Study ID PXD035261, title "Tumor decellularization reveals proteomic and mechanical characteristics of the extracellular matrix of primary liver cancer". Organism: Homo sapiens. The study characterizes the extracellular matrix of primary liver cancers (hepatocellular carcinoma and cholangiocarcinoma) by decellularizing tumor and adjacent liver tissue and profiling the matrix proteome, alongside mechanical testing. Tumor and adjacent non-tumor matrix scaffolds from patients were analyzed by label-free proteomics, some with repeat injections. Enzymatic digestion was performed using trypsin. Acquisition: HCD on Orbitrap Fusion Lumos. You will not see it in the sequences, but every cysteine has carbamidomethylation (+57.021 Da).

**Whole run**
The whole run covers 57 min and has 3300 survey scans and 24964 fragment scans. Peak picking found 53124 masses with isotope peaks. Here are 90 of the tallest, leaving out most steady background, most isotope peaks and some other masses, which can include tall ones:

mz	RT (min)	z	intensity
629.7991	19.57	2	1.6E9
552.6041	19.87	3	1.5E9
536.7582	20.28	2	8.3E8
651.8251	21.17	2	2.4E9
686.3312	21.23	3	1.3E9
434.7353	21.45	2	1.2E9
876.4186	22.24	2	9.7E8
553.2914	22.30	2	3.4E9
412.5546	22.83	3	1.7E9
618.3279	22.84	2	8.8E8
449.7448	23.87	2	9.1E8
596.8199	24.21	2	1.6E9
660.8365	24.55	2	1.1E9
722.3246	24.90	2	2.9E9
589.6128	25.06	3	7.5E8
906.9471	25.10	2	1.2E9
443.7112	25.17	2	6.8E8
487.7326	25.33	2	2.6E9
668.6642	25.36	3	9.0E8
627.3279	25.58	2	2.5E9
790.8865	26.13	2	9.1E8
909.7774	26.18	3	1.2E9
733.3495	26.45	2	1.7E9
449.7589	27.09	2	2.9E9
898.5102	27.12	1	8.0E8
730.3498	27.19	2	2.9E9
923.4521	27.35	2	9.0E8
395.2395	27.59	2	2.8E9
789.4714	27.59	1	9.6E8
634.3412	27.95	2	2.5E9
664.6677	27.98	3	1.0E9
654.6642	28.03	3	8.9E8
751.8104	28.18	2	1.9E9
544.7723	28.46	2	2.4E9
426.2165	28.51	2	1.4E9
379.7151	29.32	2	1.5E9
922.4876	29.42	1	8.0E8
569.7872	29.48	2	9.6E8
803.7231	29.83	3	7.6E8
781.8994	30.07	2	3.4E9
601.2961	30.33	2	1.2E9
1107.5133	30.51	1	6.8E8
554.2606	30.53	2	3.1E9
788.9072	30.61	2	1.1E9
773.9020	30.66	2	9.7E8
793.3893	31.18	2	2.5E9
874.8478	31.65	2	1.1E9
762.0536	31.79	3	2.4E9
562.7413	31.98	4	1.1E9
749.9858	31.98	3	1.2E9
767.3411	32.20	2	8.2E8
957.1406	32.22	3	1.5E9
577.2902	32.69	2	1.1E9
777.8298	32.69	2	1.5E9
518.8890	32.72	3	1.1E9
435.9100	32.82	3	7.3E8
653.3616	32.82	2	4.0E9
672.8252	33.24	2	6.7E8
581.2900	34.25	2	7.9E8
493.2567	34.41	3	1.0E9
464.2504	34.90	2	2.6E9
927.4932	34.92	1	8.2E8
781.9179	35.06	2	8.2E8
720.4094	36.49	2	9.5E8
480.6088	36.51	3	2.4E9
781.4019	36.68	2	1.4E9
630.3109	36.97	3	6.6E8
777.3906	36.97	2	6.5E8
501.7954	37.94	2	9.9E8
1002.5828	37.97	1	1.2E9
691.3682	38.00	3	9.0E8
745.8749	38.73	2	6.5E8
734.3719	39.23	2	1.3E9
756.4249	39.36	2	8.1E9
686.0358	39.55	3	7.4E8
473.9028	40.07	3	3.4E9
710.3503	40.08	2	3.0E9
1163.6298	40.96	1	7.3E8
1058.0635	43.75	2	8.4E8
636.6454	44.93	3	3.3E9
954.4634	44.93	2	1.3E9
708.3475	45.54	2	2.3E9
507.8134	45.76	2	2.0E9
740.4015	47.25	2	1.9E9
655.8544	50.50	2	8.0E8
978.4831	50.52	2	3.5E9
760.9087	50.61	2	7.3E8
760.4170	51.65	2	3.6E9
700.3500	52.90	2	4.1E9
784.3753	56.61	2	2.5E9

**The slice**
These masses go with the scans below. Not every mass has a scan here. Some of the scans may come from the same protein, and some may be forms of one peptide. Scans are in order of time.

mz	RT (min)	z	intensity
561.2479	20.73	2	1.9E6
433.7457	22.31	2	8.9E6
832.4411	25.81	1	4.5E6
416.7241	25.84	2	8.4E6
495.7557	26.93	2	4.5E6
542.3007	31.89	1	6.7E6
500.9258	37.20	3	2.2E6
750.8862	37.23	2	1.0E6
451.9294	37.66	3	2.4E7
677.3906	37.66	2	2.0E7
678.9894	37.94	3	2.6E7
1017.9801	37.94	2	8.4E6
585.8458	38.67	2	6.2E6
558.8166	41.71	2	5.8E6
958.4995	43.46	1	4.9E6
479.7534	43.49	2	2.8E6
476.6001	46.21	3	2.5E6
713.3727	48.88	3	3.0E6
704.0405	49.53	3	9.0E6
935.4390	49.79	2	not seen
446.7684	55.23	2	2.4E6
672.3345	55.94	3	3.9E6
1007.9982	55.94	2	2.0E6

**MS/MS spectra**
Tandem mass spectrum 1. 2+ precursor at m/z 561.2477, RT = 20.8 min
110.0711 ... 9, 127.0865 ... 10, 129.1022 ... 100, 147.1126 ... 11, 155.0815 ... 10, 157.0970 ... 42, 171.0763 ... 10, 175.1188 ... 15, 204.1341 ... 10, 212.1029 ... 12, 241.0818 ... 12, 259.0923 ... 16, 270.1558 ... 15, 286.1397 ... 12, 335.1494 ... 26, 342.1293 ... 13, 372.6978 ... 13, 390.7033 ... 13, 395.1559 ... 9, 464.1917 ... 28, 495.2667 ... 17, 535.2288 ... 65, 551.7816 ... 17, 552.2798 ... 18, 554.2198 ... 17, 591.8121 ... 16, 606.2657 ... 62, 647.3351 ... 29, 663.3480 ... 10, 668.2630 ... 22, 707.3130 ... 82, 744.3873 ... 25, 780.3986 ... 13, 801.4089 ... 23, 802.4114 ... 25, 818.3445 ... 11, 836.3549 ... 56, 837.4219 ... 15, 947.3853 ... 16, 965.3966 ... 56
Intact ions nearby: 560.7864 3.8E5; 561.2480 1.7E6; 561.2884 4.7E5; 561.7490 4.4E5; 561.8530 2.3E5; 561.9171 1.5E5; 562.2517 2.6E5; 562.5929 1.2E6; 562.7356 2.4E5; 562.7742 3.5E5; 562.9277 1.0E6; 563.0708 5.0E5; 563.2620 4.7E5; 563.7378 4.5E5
Peak identities:
175.1188,y1+ +R
335.1494,y2+ +C
464.1917,y3+ +E
535.2288,y4+ +A
606.2657,y5+ +A
707.3130,y6+ +T
836.3549,y7+ +E
965.3966,y8+ +E
157.0970,b2+ +GV
286.1397,b3+ +E
947.3853,b9+
818.3445,y7-H2O+
129.1022,a2+
241.0818,internal-EE-H2O
259.0923,internal-EE
Matches:
1) GVEETAAECR [99%]

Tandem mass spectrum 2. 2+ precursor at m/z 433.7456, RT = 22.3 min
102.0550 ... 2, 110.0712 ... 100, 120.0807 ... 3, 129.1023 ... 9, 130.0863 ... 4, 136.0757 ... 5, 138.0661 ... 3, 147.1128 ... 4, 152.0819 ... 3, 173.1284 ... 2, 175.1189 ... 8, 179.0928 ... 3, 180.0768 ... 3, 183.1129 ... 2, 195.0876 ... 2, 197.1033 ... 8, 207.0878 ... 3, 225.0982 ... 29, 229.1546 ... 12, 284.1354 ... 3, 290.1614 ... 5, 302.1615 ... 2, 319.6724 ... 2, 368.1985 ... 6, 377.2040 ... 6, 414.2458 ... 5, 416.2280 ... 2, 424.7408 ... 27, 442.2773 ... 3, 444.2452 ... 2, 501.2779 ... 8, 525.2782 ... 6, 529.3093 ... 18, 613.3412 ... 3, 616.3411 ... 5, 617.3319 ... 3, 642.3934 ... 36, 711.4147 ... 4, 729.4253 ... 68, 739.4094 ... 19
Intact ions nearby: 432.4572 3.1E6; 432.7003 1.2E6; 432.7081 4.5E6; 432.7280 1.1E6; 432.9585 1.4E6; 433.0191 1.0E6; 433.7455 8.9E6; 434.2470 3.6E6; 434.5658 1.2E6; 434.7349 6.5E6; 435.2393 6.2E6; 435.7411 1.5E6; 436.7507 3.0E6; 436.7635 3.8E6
Peak identities:
229.1546,y2+ +PL
442.2773,y4+ +GR
529.3093,y5+ +S
642.3934,y6+ +L
729.4253,y7+ +S
225.0982,b2+ +HS
319.6724,b6++
368.1985,b7++ +P
711.4147,y7-H2O+
207.0878,b2-H2O+
197.1033,a2+
424.7408,parent-H2O++
414.2458,internal-LSGR
110.0712,H immonium
Matches:
1) HSLSGRPL [99%]

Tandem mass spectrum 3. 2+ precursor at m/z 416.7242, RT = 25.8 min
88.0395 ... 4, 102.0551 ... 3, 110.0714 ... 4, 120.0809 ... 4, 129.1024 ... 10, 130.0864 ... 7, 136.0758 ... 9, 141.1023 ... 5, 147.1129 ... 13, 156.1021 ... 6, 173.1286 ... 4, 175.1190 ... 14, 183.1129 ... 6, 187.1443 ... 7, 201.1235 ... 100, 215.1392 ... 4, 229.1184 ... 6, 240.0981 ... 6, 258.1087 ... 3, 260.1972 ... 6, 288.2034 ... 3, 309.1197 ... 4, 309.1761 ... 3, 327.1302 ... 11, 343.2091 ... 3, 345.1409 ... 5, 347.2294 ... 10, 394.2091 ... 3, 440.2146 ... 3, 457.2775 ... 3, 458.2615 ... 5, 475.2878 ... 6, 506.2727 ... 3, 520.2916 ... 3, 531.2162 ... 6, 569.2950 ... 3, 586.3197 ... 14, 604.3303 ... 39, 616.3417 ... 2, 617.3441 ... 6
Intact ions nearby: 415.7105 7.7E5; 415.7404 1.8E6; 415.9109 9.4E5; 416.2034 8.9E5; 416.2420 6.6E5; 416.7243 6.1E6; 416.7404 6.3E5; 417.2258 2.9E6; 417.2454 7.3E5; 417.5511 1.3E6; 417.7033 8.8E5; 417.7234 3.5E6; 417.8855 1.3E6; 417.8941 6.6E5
Peak identities:
147.1129,y1+ +K
260.1972,y2+ +I
347.2294,y3+ +S
475.2878,y4+ +Q
604.3303,y5+ +E
229.1184,b2+ +DI
129.1024,y1-H2O+
130.0864,y1-NH3+
457.2775,y4-H2O+
458.2615,y4-NH3+
586.3197,y5-H2O+
88.0395,a1+
201.1235,a2+
240.0981,internal-EQ-H2O
258.1087,internal-EQ
327.1302,internal-EQS-H2O
345.1409,internal-EQS
102.0551,E immonium
Matches:
1) DIEQSIK [99%]

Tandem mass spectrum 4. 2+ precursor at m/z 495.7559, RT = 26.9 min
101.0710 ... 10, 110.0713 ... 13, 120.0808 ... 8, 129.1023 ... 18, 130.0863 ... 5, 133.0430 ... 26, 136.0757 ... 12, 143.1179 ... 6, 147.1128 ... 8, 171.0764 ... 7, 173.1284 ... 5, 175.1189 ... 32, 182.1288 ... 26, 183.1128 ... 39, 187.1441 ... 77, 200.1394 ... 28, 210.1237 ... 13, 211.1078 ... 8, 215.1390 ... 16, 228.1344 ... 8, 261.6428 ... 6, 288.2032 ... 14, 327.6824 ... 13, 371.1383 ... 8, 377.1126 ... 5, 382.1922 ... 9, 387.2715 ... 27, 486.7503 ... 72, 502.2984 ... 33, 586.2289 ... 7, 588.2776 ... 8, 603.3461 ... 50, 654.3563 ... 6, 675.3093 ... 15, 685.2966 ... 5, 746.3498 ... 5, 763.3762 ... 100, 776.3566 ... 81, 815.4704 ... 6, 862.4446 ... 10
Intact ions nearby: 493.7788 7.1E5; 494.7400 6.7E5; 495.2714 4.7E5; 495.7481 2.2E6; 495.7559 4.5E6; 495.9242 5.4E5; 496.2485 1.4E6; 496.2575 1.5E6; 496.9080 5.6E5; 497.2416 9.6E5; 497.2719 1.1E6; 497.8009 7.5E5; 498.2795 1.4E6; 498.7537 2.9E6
Peak identities:
175.1189,y1+ +R
288.2032,y2+ +I
387.2715,y3+ +V
502.2984,y4+ +D
603.3461,y5+ +T
763.3762,y6+ +C
382.1922,y6++
862.4446,y7+ +V
228.1344,b2+ +QV
746.3498,y6-NH3+
210.1237,b2-H2O+
211.1078,b2-NH3+
371.1383,b3-NH3+
586.2289,b5-H2O+
685.2966,b6-H2O+
101.0710,a1+
200.1394,a2+
486.7503,parent-H2O++
377.1126,internal-CTD
133.0430,C(cam) immonium
Matches:
1) QVCTDVIR [99%]

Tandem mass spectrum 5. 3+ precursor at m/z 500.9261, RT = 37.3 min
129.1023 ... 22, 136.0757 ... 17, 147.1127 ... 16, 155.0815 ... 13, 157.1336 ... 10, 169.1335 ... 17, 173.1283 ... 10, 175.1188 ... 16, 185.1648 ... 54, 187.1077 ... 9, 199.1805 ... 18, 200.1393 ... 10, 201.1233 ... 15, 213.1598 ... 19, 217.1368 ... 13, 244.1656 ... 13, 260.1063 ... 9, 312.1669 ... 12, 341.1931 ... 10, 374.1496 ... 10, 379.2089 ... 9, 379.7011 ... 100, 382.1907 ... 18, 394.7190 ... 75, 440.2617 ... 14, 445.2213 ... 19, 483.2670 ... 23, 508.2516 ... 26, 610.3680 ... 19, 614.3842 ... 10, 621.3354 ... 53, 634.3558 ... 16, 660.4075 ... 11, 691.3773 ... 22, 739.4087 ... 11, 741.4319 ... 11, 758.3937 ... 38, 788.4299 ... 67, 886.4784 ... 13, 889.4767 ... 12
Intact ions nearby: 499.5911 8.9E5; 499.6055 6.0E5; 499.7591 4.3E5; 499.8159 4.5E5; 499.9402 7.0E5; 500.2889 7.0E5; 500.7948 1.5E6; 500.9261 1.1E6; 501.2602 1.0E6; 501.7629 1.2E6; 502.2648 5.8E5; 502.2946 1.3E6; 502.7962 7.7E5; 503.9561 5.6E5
Peak identities:
147.1127,y1+ +K
341.1931,y3+ +GH
440.2617,y4+ +V
610.3680,y6+ +AV
739.4087,y7+ +E
886.4784,y8+ +F
621.3354,y11++ +NIQ
260.1063,b2+ +MQ
374.1496,b3+ +N
129.1023,y1-H2O+
Matches:
1) MQNIQFEAVVGHK [99%]
Another precursor seems to contribute: LMHLEFGR [z=2] - y1+ 175.1188, y3+ 379.2089, b3+ 382.1907, y4+ 508.2516, y6+ 758.3937

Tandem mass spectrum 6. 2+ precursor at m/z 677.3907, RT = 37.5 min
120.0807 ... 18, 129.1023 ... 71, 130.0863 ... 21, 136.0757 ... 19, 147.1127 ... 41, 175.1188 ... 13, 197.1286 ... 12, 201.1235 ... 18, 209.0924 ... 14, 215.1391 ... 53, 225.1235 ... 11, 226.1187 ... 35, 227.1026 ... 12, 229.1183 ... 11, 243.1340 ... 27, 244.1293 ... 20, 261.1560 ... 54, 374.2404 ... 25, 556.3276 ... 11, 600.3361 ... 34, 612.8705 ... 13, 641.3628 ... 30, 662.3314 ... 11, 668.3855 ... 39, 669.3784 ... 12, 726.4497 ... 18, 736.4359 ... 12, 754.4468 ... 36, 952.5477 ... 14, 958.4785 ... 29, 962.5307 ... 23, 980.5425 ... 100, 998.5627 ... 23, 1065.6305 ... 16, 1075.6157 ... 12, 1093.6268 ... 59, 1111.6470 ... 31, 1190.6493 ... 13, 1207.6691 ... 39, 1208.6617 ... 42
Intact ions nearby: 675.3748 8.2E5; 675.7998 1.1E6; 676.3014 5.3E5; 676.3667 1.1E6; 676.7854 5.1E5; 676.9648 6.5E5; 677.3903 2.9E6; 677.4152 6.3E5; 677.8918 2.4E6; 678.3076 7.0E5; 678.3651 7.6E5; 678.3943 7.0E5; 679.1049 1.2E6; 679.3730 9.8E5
Peak identities:
147.1127,y1+ +K
261.1560,y2+ +N
374.2404,y3+ +L
600.3361,y5+ +PE
998.5627,y8+ +ERI
1111.6470,y9+ +I
556.3276,y9++
612.8705,y10++ +L
243.1340,b2+ +EL
641.3628,b5+ +IER
754.4468,b6+ +I
980.5425,b8+ +PE
1093.6268,b9+ +L
1207.6691,b10+ +N
129.1023,y1-H2O+
130.0863,y1-NH3+
244.1293,y2-NH3+
225.1235,b2-H2O+
736.4359,b6-H2O+
962.5307,b8-H2O+
1075.6157,b9-H2O+
1190.6493,b10-NH3+
215.1391,a2+
726.4497,a6+
952.5477,a8+
1065.6305,a9+
668.3855,parent-H2O++
209.0924,internal-PE-H2O
227.1026,internal-PE
Matches:
1) ELIERIPELNK [99%]

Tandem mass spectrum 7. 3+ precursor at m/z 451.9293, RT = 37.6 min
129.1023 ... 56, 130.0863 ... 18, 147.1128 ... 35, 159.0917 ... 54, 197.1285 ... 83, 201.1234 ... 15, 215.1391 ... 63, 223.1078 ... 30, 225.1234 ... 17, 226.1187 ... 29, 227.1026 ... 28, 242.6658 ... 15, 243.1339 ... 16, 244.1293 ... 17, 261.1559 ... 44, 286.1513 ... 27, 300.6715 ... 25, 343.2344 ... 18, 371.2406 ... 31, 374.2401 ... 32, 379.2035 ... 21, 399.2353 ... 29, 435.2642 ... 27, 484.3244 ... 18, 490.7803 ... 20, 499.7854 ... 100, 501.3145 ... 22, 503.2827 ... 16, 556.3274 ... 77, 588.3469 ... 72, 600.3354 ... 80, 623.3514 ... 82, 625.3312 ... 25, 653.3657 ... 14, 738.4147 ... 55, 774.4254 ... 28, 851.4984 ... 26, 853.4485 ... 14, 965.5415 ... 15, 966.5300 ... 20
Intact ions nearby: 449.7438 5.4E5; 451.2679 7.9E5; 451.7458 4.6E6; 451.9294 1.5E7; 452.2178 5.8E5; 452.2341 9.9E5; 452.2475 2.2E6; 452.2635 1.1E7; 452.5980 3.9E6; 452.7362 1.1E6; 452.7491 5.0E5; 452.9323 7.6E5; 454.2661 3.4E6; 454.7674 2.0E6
The same neutral mass as scan 6, at another charge and at about the same time. The peaks in common include that scan's b2+, y1+, y2+, y3+, y5+ and y9++.
Peak identities:
147.1128,y1+ +K
261.1559,y2+ +N
374.2401,y3+ +L
503.2827,y4+ +E
600.3354,y5+ +P
300.6715,y5++
435.2642,y7++ +RI
499.7854,y8++ +E
556.3274,y9++ +I
243.1339,b2+ +EL
851.4984,b7+
129.1023,y1-H2O+
130.0863,y1-NH3+
244.1293,y2-NH3+
225.1234,b2-H2O+
623.3514,b5-H2O+
215.1391,a2+
227.1026,internal-PE
286.1513,internal-ER
399.2353,internal-IER
Matches:
1) ELIERIPELNK [99%]

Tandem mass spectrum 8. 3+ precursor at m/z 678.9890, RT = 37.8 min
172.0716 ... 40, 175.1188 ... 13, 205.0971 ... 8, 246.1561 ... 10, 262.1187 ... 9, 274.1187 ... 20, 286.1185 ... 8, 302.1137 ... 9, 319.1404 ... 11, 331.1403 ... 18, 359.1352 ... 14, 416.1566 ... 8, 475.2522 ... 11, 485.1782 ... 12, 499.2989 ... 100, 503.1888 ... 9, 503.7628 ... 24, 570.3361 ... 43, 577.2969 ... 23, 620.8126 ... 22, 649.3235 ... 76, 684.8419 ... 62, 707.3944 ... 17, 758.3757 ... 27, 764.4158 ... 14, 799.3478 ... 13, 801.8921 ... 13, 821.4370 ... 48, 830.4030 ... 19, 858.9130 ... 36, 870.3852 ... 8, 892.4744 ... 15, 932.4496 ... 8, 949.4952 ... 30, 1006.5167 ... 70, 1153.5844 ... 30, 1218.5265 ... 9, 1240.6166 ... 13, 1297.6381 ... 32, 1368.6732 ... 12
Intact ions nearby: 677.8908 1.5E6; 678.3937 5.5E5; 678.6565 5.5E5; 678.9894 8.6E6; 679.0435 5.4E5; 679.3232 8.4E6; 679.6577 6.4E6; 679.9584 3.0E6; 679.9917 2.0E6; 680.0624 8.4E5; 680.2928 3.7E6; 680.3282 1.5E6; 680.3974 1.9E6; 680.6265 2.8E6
Peak identities:
175.1188,y1+ +R
246.1561,y2+ +A
499.2989,y5+ +PGV
570.3361,y6+ +A
707.3944,y7+ +H
764.4158,y8+ +G
821.4370,y9+ +G
892.4744,y10+ +A
949.4952,y11+ +G
475.2522,y11++
1006.5167,y12+ +G
503.7628,y12++
1153.5844,y13+ +F
577.2969,y13++
1240.6166,y14+ +S
620.8126,y14++
1297.6381,y15+ +G
649.3235,y15++
1368.6732,y16+ +A
684.8419,y16++
758.3757,y17++ +F
801.8921,y18++ +S
830.4030,y19++ +G
858.9130,y20++ +G
932.4496,y21++ +F
172.0716,b2+ +GN
319.1404,b3+ +F
302.1137,b3-NH3+
359.1352,b4-NH3+
416.1566,b5-NH3+
503.1888,b6-NH3+
205.0971,internal-FG
262.1187,internal-NF
Matches:
1) GNFGGSFAGSFGGAGGHAPGVAR [99%]

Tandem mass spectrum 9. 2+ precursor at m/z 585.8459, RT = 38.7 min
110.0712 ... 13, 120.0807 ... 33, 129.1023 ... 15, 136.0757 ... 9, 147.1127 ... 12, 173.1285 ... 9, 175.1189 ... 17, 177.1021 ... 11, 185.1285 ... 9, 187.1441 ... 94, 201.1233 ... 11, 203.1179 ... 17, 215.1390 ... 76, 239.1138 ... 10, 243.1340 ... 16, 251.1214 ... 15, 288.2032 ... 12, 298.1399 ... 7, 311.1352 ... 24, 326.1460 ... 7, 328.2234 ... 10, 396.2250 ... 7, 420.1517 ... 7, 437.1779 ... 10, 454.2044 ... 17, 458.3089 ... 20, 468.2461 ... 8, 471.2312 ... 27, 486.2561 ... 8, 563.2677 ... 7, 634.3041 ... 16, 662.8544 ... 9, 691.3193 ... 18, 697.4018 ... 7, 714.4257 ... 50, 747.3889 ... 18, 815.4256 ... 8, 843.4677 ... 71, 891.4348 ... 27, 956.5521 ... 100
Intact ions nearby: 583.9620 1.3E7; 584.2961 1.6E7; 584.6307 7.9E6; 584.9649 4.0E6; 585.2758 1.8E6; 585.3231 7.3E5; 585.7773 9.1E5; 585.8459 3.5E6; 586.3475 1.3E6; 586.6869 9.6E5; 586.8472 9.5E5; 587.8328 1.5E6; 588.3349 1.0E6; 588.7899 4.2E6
Peak identities:
175.1189,y1+ +R
288.2032,y2+ +I
458.3089,y4+ +GL
714.4257,y6+ +QQ
843.4677,y7+ +E
956.5521,y8+ +L
215.1390,b2+ +TL
328.2234,b3+ +L
697.4018,y6-NH3+
187.1441,a2+
243.1340,internal-LE
Matches:
1) TLLEQQGLIR [99%]

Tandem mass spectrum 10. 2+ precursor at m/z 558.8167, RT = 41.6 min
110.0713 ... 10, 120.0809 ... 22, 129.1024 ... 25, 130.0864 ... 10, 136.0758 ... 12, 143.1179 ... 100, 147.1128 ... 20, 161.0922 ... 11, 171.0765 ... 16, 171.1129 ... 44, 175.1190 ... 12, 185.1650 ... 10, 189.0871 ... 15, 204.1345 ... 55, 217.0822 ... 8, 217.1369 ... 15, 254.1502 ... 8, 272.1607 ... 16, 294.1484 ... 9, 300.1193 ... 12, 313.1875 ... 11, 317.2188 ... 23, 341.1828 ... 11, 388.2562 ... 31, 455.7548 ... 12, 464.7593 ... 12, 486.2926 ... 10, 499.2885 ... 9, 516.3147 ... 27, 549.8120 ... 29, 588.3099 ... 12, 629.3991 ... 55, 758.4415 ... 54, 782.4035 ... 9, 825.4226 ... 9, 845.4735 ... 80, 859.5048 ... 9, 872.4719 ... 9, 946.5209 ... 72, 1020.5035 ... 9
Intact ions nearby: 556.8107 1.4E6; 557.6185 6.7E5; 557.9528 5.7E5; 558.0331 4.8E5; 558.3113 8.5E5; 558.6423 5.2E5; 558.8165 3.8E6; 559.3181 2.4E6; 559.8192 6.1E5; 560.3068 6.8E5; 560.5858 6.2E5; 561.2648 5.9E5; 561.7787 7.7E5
Peak identities:
147.1128,y1+ +K
204.1345,y2+ +G
317.2188,y3+ +L
388.2562,y4+ +A
516.3147,y5+ +Q
629.3991,y6+ +L
758.4415,y7+ +E
845.4735,y8+ +S
946.5209,y9+ +T
171.1129,b2+ +GL
272.1607,b3+ +T
129.1024,y1-H2O+
130.0864,y1-NH3+
499.2885,y5-NH3+
464.7593,y9-H2O++
254.1502,b3-H2O+
341.1828,b4-H2O+
782.4035,b8-H2O+
143.1179,a2+
549.8120,parent-H2O++
161.0922,internal-TS-CO
171.0765,internal-TS-H2O
189.0871,internal-TS
217.0822,internal-SE
313.1875,internal-LQA
Matches:
1) GLTSELQALGK [99%]

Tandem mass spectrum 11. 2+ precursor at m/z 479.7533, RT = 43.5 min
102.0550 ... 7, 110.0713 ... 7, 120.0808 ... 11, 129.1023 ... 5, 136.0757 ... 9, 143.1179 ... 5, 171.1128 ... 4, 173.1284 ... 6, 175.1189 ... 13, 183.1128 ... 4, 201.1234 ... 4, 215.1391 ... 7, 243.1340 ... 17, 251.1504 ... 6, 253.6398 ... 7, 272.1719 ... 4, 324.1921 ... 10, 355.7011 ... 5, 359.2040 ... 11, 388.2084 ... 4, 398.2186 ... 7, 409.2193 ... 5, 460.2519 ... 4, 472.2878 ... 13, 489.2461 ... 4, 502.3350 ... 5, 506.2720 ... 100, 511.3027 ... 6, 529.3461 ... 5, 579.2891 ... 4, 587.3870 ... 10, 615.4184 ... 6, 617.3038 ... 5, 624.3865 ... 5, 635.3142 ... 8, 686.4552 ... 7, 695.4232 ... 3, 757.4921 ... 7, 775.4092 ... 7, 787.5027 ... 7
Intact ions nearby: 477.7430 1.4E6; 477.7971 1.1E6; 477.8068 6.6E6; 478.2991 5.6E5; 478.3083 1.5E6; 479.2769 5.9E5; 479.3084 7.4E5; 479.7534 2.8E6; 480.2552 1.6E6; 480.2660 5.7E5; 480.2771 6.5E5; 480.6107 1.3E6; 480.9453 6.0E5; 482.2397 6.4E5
Peak identities:
175.1189,y1+ +R
409.2193,y3+ +SF
506.2720,y4+ +P
253.6398,y4++
635.3142,y5+ +E
324.1921,b3+ +[Gln->pyro-Glu]-QVL
489.2461,y4-NH3+
617.3038,y5-H2O+
183.1128,a2+
215.1391,internal-LE-CO
243.1340,internal-LE
102.0550,E immonium
120.0808,F immonium
Matches:
1) [Gln->pyro-Glu]-QVLEPSFR [99%]

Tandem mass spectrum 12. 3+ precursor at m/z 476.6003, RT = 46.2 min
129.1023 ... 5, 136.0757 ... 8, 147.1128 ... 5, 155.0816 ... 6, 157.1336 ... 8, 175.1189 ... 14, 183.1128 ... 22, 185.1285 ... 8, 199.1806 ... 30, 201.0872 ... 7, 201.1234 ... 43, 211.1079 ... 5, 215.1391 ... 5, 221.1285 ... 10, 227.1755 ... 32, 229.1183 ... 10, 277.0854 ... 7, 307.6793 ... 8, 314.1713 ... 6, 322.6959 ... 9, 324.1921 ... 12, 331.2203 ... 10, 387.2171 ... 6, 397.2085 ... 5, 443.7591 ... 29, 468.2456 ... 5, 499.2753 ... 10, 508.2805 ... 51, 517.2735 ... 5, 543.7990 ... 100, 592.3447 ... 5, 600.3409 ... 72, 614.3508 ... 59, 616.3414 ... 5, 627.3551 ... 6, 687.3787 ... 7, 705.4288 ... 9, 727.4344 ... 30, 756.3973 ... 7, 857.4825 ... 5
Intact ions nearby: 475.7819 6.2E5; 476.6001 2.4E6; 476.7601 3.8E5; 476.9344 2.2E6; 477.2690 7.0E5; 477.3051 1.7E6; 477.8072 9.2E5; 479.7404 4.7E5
Peak identities:
175.1189,y1+ +R
331.2203,y2+ +R
322.6959,y5++ +ALE
387.2171,y6++ +E
443.7591,y7++ +L
508.2805,y8++ +E
543.7990,y9++ +A
600.3409,y10++ +L
229.1183,b2+ +EV
627.3551,y5-NH3+
756.3973,y6-NH3+
499.2753,y8-H2O++
211.1079,b2-H2O+
324.1921,b3-H2O+
201.1234,a2+
157.1336,internal-LA-CO
185.1285,internal-LA
201.0872,internal-AE
314.1713,internal-LAE
Matches:
1) EVLAELEALERR [99%]

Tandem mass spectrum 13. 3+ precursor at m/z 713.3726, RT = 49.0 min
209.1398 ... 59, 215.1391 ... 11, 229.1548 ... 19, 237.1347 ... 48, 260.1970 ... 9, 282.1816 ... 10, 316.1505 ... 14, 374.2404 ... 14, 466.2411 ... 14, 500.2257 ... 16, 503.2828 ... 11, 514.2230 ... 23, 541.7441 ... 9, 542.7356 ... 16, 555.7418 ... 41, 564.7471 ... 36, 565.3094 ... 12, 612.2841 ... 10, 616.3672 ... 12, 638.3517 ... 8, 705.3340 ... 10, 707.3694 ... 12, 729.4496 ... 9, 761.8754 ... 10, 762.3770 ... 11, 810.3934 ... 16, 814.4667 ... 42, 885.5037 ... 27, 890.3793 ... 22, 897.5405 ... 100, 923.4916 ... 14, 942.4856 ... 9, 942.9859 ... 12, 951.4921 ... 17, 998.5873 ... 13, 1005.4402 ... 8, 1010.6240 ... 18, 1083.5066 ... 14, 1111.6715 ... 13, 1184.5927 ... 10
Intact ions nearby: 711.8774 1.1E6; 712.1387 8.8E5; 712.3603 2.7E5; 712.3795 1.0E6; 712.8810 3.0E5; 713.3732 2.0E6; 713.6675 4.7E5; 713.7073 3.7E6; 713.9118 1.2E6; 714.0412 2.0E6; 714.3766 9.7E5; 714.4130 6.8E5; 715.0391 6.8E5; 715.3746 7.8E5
Peak identities:
260.1970,y2+ +LK
374.2404,y3+ +N
503.2828,y4+ +E
616.3672,y5+ +L
729.4496,y6+ +L
897.5405,y8+ +PA
1010.6240,y9+ +L
1111.6715,y10+ +T
951.4921,y17++
237.1347,b2+ +HV
890.3793,b8+
514.2230,b9++ +H
564.7471,b10++ +T
705.3340,b13++ +LPA
761.8754,b14++ +L
942.4856,y17-H2O++
942.9859,y17-NH3++
555.7418,b10-H2O++
612.2841,b11-H2O++
209.1398,a2+
707.3694,parent-H2O+++
215.1391,internal-TL
282.1816,internal-LPA
638.3517,internal-PALLEN
762.3770,b14++ 13C
Matches:
1) HVFW[Dioxidation]GSGSHTLPALLENLK [80%]
2) another sequence or form [20%]

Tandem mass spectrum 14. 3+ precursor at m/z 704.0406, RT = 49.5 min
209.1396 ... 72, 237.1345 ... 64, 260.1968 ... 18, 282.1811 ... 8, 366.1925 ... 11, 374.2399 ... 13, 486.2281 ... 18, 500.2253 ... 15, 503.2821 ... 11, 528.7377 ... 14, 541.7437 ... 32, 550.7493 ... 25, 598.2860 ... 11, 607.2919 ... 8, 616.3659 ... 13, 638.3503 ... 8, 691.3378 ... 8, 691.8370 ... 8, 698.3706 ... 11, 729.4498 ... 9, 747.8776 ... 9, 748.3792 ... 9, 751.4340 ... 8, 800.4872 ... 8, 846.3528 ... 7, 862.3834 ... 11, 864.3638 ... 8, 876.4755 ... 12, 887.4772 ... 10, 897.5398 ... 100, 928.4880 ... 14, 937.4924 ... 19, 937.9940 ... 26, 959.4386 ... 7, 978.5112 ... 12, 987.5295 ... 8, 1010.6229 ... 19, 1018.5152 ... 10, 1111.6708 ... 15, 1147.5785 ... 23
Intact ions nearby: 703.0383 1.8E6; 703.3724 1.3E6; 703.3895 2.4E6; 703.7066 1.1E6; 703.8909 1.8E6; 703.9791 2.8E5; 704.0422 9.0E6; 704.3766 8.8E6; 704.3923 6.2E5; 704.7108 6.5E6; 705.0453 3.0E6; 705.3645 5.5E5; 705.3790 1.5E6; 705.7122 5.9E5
Peak identities:
260.1968,y2+ +LK
374.2399,y3+ +N
503.2821,y4+ +E
616.3659,y5+ +L
729.4498,y6+ +L
800.4872,y7+ +A
897.5398,y8+ +P
1010.6229,y9+ +L
1111.6708,y10+ +T
937.4924,y17++
237.1345,b2+ +HV
862.3834,b8+
500.2253,b9++ +H
550.7493,b10++ +T
607.2919,b11++ +L
691.3378,b13++ +PA
747.8776,b14++ +L
928.4880,y17-H2O++
978.5112,y18-NH3++
366.1925,b3-H2O+
541.7437,b10-H2O++
598.2860,b11-H2O++
209.1396,a2+
698.3706,parent-NH3+++
282.1811,internal-LPA
638.3503,internal-PALLEN
691.8370,b13++ 13C
748.3792,b14++ 13C
937.9940,y17++ 13C
Matches:
1) HVFW[Trp->Kynurenin]GSGSHTLPALLENLK [80%]
2) another sequence or form [20%]

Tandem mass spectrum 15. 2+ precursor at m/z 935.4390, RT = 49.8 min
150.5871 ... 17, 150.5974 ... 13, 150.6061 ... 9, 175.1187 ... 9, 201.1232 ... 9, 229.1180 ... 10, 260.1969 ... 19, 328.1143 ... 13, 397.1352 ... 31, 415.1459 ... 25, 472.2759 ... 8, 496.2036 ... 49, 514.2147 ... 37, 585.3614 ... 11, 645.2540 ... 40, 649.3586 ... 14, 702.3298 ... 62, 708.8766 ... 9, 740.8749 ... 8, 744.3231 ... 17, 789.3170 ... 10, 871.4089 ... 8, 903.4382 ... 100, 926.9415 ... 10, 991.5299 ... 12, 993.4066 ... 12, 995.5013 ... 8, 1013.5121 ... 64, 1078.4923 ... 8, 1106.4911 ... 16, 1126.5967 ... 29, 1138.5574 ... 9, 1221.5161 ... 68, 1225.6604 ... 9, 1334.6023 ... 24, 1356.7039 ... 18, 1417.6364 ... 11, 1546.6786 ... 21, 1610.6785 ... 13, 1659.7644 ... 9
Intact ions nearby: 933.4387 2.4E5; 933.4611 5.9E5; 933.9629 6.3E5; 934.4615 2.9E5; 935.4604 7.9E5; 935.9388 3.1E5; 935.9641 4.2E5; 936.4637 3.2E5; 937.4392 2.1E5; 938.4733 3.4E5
Peak identities:
260.1969,y2+ +LK
649.3586,y5+ +LM[Oxidation]E
740.8749,y13++
789.3170,b7+
993.4066,b9+ +GF
1106.4911,b10+ +I
1221.5161,b11+ +D
1334.6023,b12+ +L
1610.6785,b14+ +M[Oxidation]E
472.2759,y4-CH4SO+
585.3614,y5-CH4SO+
708.8766,y13-CH4SO++
871.4089,y15-NH3++
1417.6364,b13-CH4SO+
1546.6786,b14-CH4SO+
1659.7644,b15-CH4SO+
1078.4923,a10+
903.4382,parent-CH4SO++
Matches:
1) [Gln->pyro-Glu]-QYDAGRDGFIDLM[Oxidation]ELK [90%]

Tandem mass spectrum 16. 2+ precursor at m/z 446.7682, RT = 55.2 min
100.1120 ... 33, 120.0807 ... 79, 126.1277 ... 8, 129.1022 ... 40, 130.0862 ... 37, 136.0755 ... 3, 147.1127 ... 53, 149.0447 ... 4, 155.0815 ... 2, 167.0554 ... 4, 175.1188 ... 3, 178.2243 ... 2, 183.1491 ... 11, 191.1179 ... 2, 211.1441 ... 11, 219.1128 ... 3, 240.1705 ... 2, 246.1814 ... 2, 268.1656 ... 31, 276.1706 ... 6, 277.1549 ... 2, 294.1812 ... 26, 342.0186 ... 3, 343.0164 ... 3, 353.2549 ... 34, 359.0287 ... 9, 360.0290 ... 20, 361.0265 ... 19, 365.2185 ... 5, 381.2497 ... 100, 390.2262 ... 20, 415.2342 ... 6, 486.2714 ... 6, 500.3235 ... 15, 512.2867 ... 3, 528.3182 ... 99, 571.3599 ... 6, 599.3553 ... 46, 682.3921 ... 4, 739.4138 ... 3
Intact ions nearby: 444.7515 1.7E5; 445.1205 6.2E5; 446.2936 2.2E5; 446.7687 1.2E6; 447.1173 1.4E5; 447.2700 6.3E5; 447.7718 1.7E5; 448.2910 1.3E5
Peak identities:
147.1127,y1+ +K
294.1812,y2+ +F
390.2262,y6++
599.3553,b5+
129.1022,y1-H2O+
130.0862,y1-NH3+
276.1706,y2-H2O+
277.1549,y2-NH3+
571.3599,a5+
120.0807,F immonium
Matches:
1) LREISFK [10%]
2) LFQPLFK [10%]
3) LFQPFLK [5%]
4) IFQPFLK [5%]
5) another sequence or form [70%]

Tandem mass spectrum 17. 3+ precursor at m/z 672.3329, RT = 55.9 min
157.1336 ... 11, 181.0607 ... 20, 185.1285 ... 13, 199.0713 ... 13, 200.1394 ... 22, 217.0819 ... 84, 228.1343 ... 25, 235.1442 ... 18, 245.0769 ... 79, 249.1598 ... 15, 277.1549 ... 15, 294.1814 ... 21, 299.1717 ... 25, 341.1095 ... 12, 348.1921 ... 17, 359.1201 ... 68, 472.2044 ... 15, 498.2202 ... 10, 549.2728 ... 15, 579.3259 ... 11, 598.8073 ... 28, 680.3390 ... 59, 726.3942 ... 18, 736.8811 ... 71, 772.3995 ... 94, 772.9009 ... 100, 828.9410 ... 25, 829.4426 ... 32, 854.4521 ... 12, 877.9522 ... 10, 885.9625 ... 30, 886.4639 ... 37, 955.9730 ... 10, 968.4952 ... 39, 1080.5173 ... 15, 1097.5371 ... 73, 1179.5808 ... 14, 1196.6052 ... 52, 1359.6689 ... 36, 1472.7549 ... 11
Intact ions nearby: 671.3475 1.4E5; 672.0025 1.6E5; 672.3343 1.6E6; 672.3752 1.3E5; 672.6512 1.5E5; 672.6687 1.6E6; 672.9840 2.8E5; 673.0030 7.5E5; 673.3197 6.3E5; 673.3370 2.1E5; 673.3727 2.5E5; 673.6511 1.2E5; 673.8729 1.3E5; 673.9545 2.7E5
Peak identities:
294.1814,y2+ +FK
579.3259,y4+ +RE
726.3942,y5+ +F
854.4521,y6+ +Q
968.4952,y7+ +N
1097.5371,y8+ +E
549.2728,y8++
1196.6052,y9+ +V
598.8073,y9++
1359.6689,y10+ +Y
680.3390,y10++
1472.7549,y11+ +L
736.8811,y11++
772.3995,y12++ +A
828.9410,y13++ +L
885.9625,y14++ +N
245.0769,b2+ +DE
359.1201,b3+ +N
472.2044,b4+ +L
277.1549,y2-NH3+
1080.5173,y8-NH3+
1179.5808,y9-NH3+
341.1095,b3-H2O+
217.0819,a2+
157.1336,internal-LA-CO
185.1285,internal-LA
200.1394,internal-NL-CO
228.1343,internal-NL
299.1717,internal-NLA
348.1921,internal-ALY
772.9009,y12++ 13C
829.4426,y13++ 13C
886.4639,y14++ 13C
Matches:
1) DENLALYVENQFREFK [99%]

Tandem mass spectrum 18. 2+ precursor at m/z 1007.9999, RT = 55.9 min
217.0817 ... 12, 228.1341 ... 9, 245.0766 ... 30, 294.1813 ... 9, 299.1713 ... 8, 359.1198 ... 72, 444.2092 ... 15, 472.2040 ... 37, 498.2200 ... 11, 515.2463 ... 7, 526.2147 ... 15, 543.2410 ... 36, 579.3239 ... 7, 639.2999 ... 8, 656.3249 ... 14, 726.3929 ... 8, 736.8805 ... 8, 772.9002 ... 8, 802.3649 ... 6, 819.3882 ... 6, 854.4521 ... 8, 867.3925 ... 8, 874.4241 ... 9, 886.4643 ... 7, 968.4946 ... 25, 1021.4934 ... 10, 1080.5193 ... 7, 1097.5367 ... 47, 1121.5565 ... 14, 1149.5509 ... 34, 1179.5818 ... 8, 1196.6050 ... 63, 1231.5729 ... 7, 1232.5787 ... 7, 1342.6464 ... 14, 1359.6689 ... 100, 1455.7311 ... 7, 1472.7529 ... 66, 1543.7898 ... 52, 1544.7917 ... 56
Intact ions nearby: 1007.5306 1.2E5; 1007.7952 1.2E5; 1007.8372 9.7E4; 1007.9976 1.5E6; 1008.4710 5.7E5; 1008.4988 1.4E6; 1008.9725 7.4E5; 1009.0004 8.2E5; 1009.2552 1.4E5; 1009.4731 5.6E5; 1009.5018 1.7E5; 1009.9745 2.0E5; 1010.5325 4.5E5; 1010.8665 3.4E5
Same neutral mass as scan 17, at another charge and at about the same time. Recurring here: that scan's y5+, y6+, y7+, y8+, y9+, y10+, y11+ and y11++.
Peak identities:
294.1813,y2+ +FK
579.3239,y4+ +RE
726.3929,y5+ +F
854.4521,y6+ +Q
968.4946,y7+ +N
1097.5367,y8+ +E
1196.6050,y9+ +V
1359.6689,y10+ +Y
1472.7529,y11+ +L
736.8805,y11++
1543.7898,y12+ +A
245.0766,b2+ +DE
359.1198,b3+ +N
472.2040,b4+ +L
543.2410,b5+ +A
656.3249,b6+ +L
819.3882,b7+ +Y
1080.5193,y8-NH3+
1179.5818,y9-NH3+
1342.6464,y10-NH3+
1455.7311,y11-NH3+
526.2147,b5-NH3+
639.2999,b6-NH3+
802.3649,b7-NH3+
217.0817,a2+
444.2092,a4+
515.2463,a5+
228.1341,internal-NL
299.1713,internal-NLA
1544.7917,y12+ 13C
Matches:
1) DENLALYVENQFREFK [99%]

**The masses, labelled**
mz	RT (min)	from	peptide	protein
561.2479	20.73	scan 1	GVEETAAECR	HSD17B13
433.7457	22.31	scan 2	HSLSGRPL	HNRNPM
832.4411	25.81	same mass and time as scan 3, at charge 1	DIEQSIK	ANXA4
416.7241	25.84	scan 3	DIEQSIK	ANXA4
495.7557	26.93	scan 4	QVCTDVIR	COL21A1
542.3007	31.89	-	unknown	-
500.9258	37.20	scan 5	MQNIQFEAVVGHK	HSD17B13
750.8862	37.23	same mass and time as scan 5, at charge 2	MQNIQFEAVVGHK	HSD17B13
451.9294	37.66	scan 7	ELIERIPELNK	TFRC
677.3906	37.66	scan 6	ELIERIPELNK	TFRC
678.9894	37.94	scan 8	GNFGGSFAGSFGGAGGHAPGVAR	HNRNPM
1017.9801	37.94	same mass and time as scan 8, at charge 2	GNFGGSFAGSFGGAGGHAPGVAR	HNRNPM
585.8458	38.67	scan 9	TLLEQQGLIR	PCK2
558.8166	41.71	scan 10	GLTSELQALGK	HSD17B13
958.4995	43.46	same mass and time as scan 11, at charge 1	[Gln->pyro-Glu]-QVLEPSFR	EEF1G
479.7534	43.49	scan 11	[Gln->pyro-Glu]-QVLEPSFR	EEF1G
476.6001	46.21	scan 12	EVLAELEALERR	PCK2
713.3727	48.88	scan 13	HVFW[Dioxidation]GSGSHTLPALLENLK (uncertain)	TFRC, if the peptide is right
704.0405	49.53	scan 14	HVFW[Trp->Kynurenin]GSGSHTLPALLENLK (uncertain)	TFRC, if the peptide is right
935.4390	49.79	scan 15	[Gln->pyro-Glu]-QYDAGRDGFIDLM[Oxidation]ELK	EFHD2 (or a close relative)
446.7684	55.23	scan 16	LREISFK (only a guess)	-
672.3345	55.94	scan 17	DENLALYVENQFREFK	TFRC
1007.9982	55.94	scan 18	DENLALYVENQFREFK	TFRC

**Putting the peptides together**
- Scans 1, 5 and 10: 3 peptides of 17-beta-hydroxysteroid dehydrogenase 13 (HSD17B13, Q7Z5P4). These scans cover residues 72-81, 198-208 and 284-296 of its 300 residues.
- Scans 2 and 8: 2 peptides of Heterogeneous nuclear ribonucleoprotein M (HNRNPM, P52272). These scans cover residues 135-142 and 628-650 of its 730 residues.
- Scans 6, 7, 17 and 18: 2 peptides of Transferrin receptor protein 1 (TFRC, P02786). These scans cover residues 162-177 and 575-585 of its 760 residues. Scans 13 and 14 may belong here too.
- Scans 9 and 12: 2 peptides of Phosphoenolpyruvate carboxykinase [GTP], mitochondrial (PCK2, Q16822). These scans cover residues 75-84 and 625-636 of its 640 residues.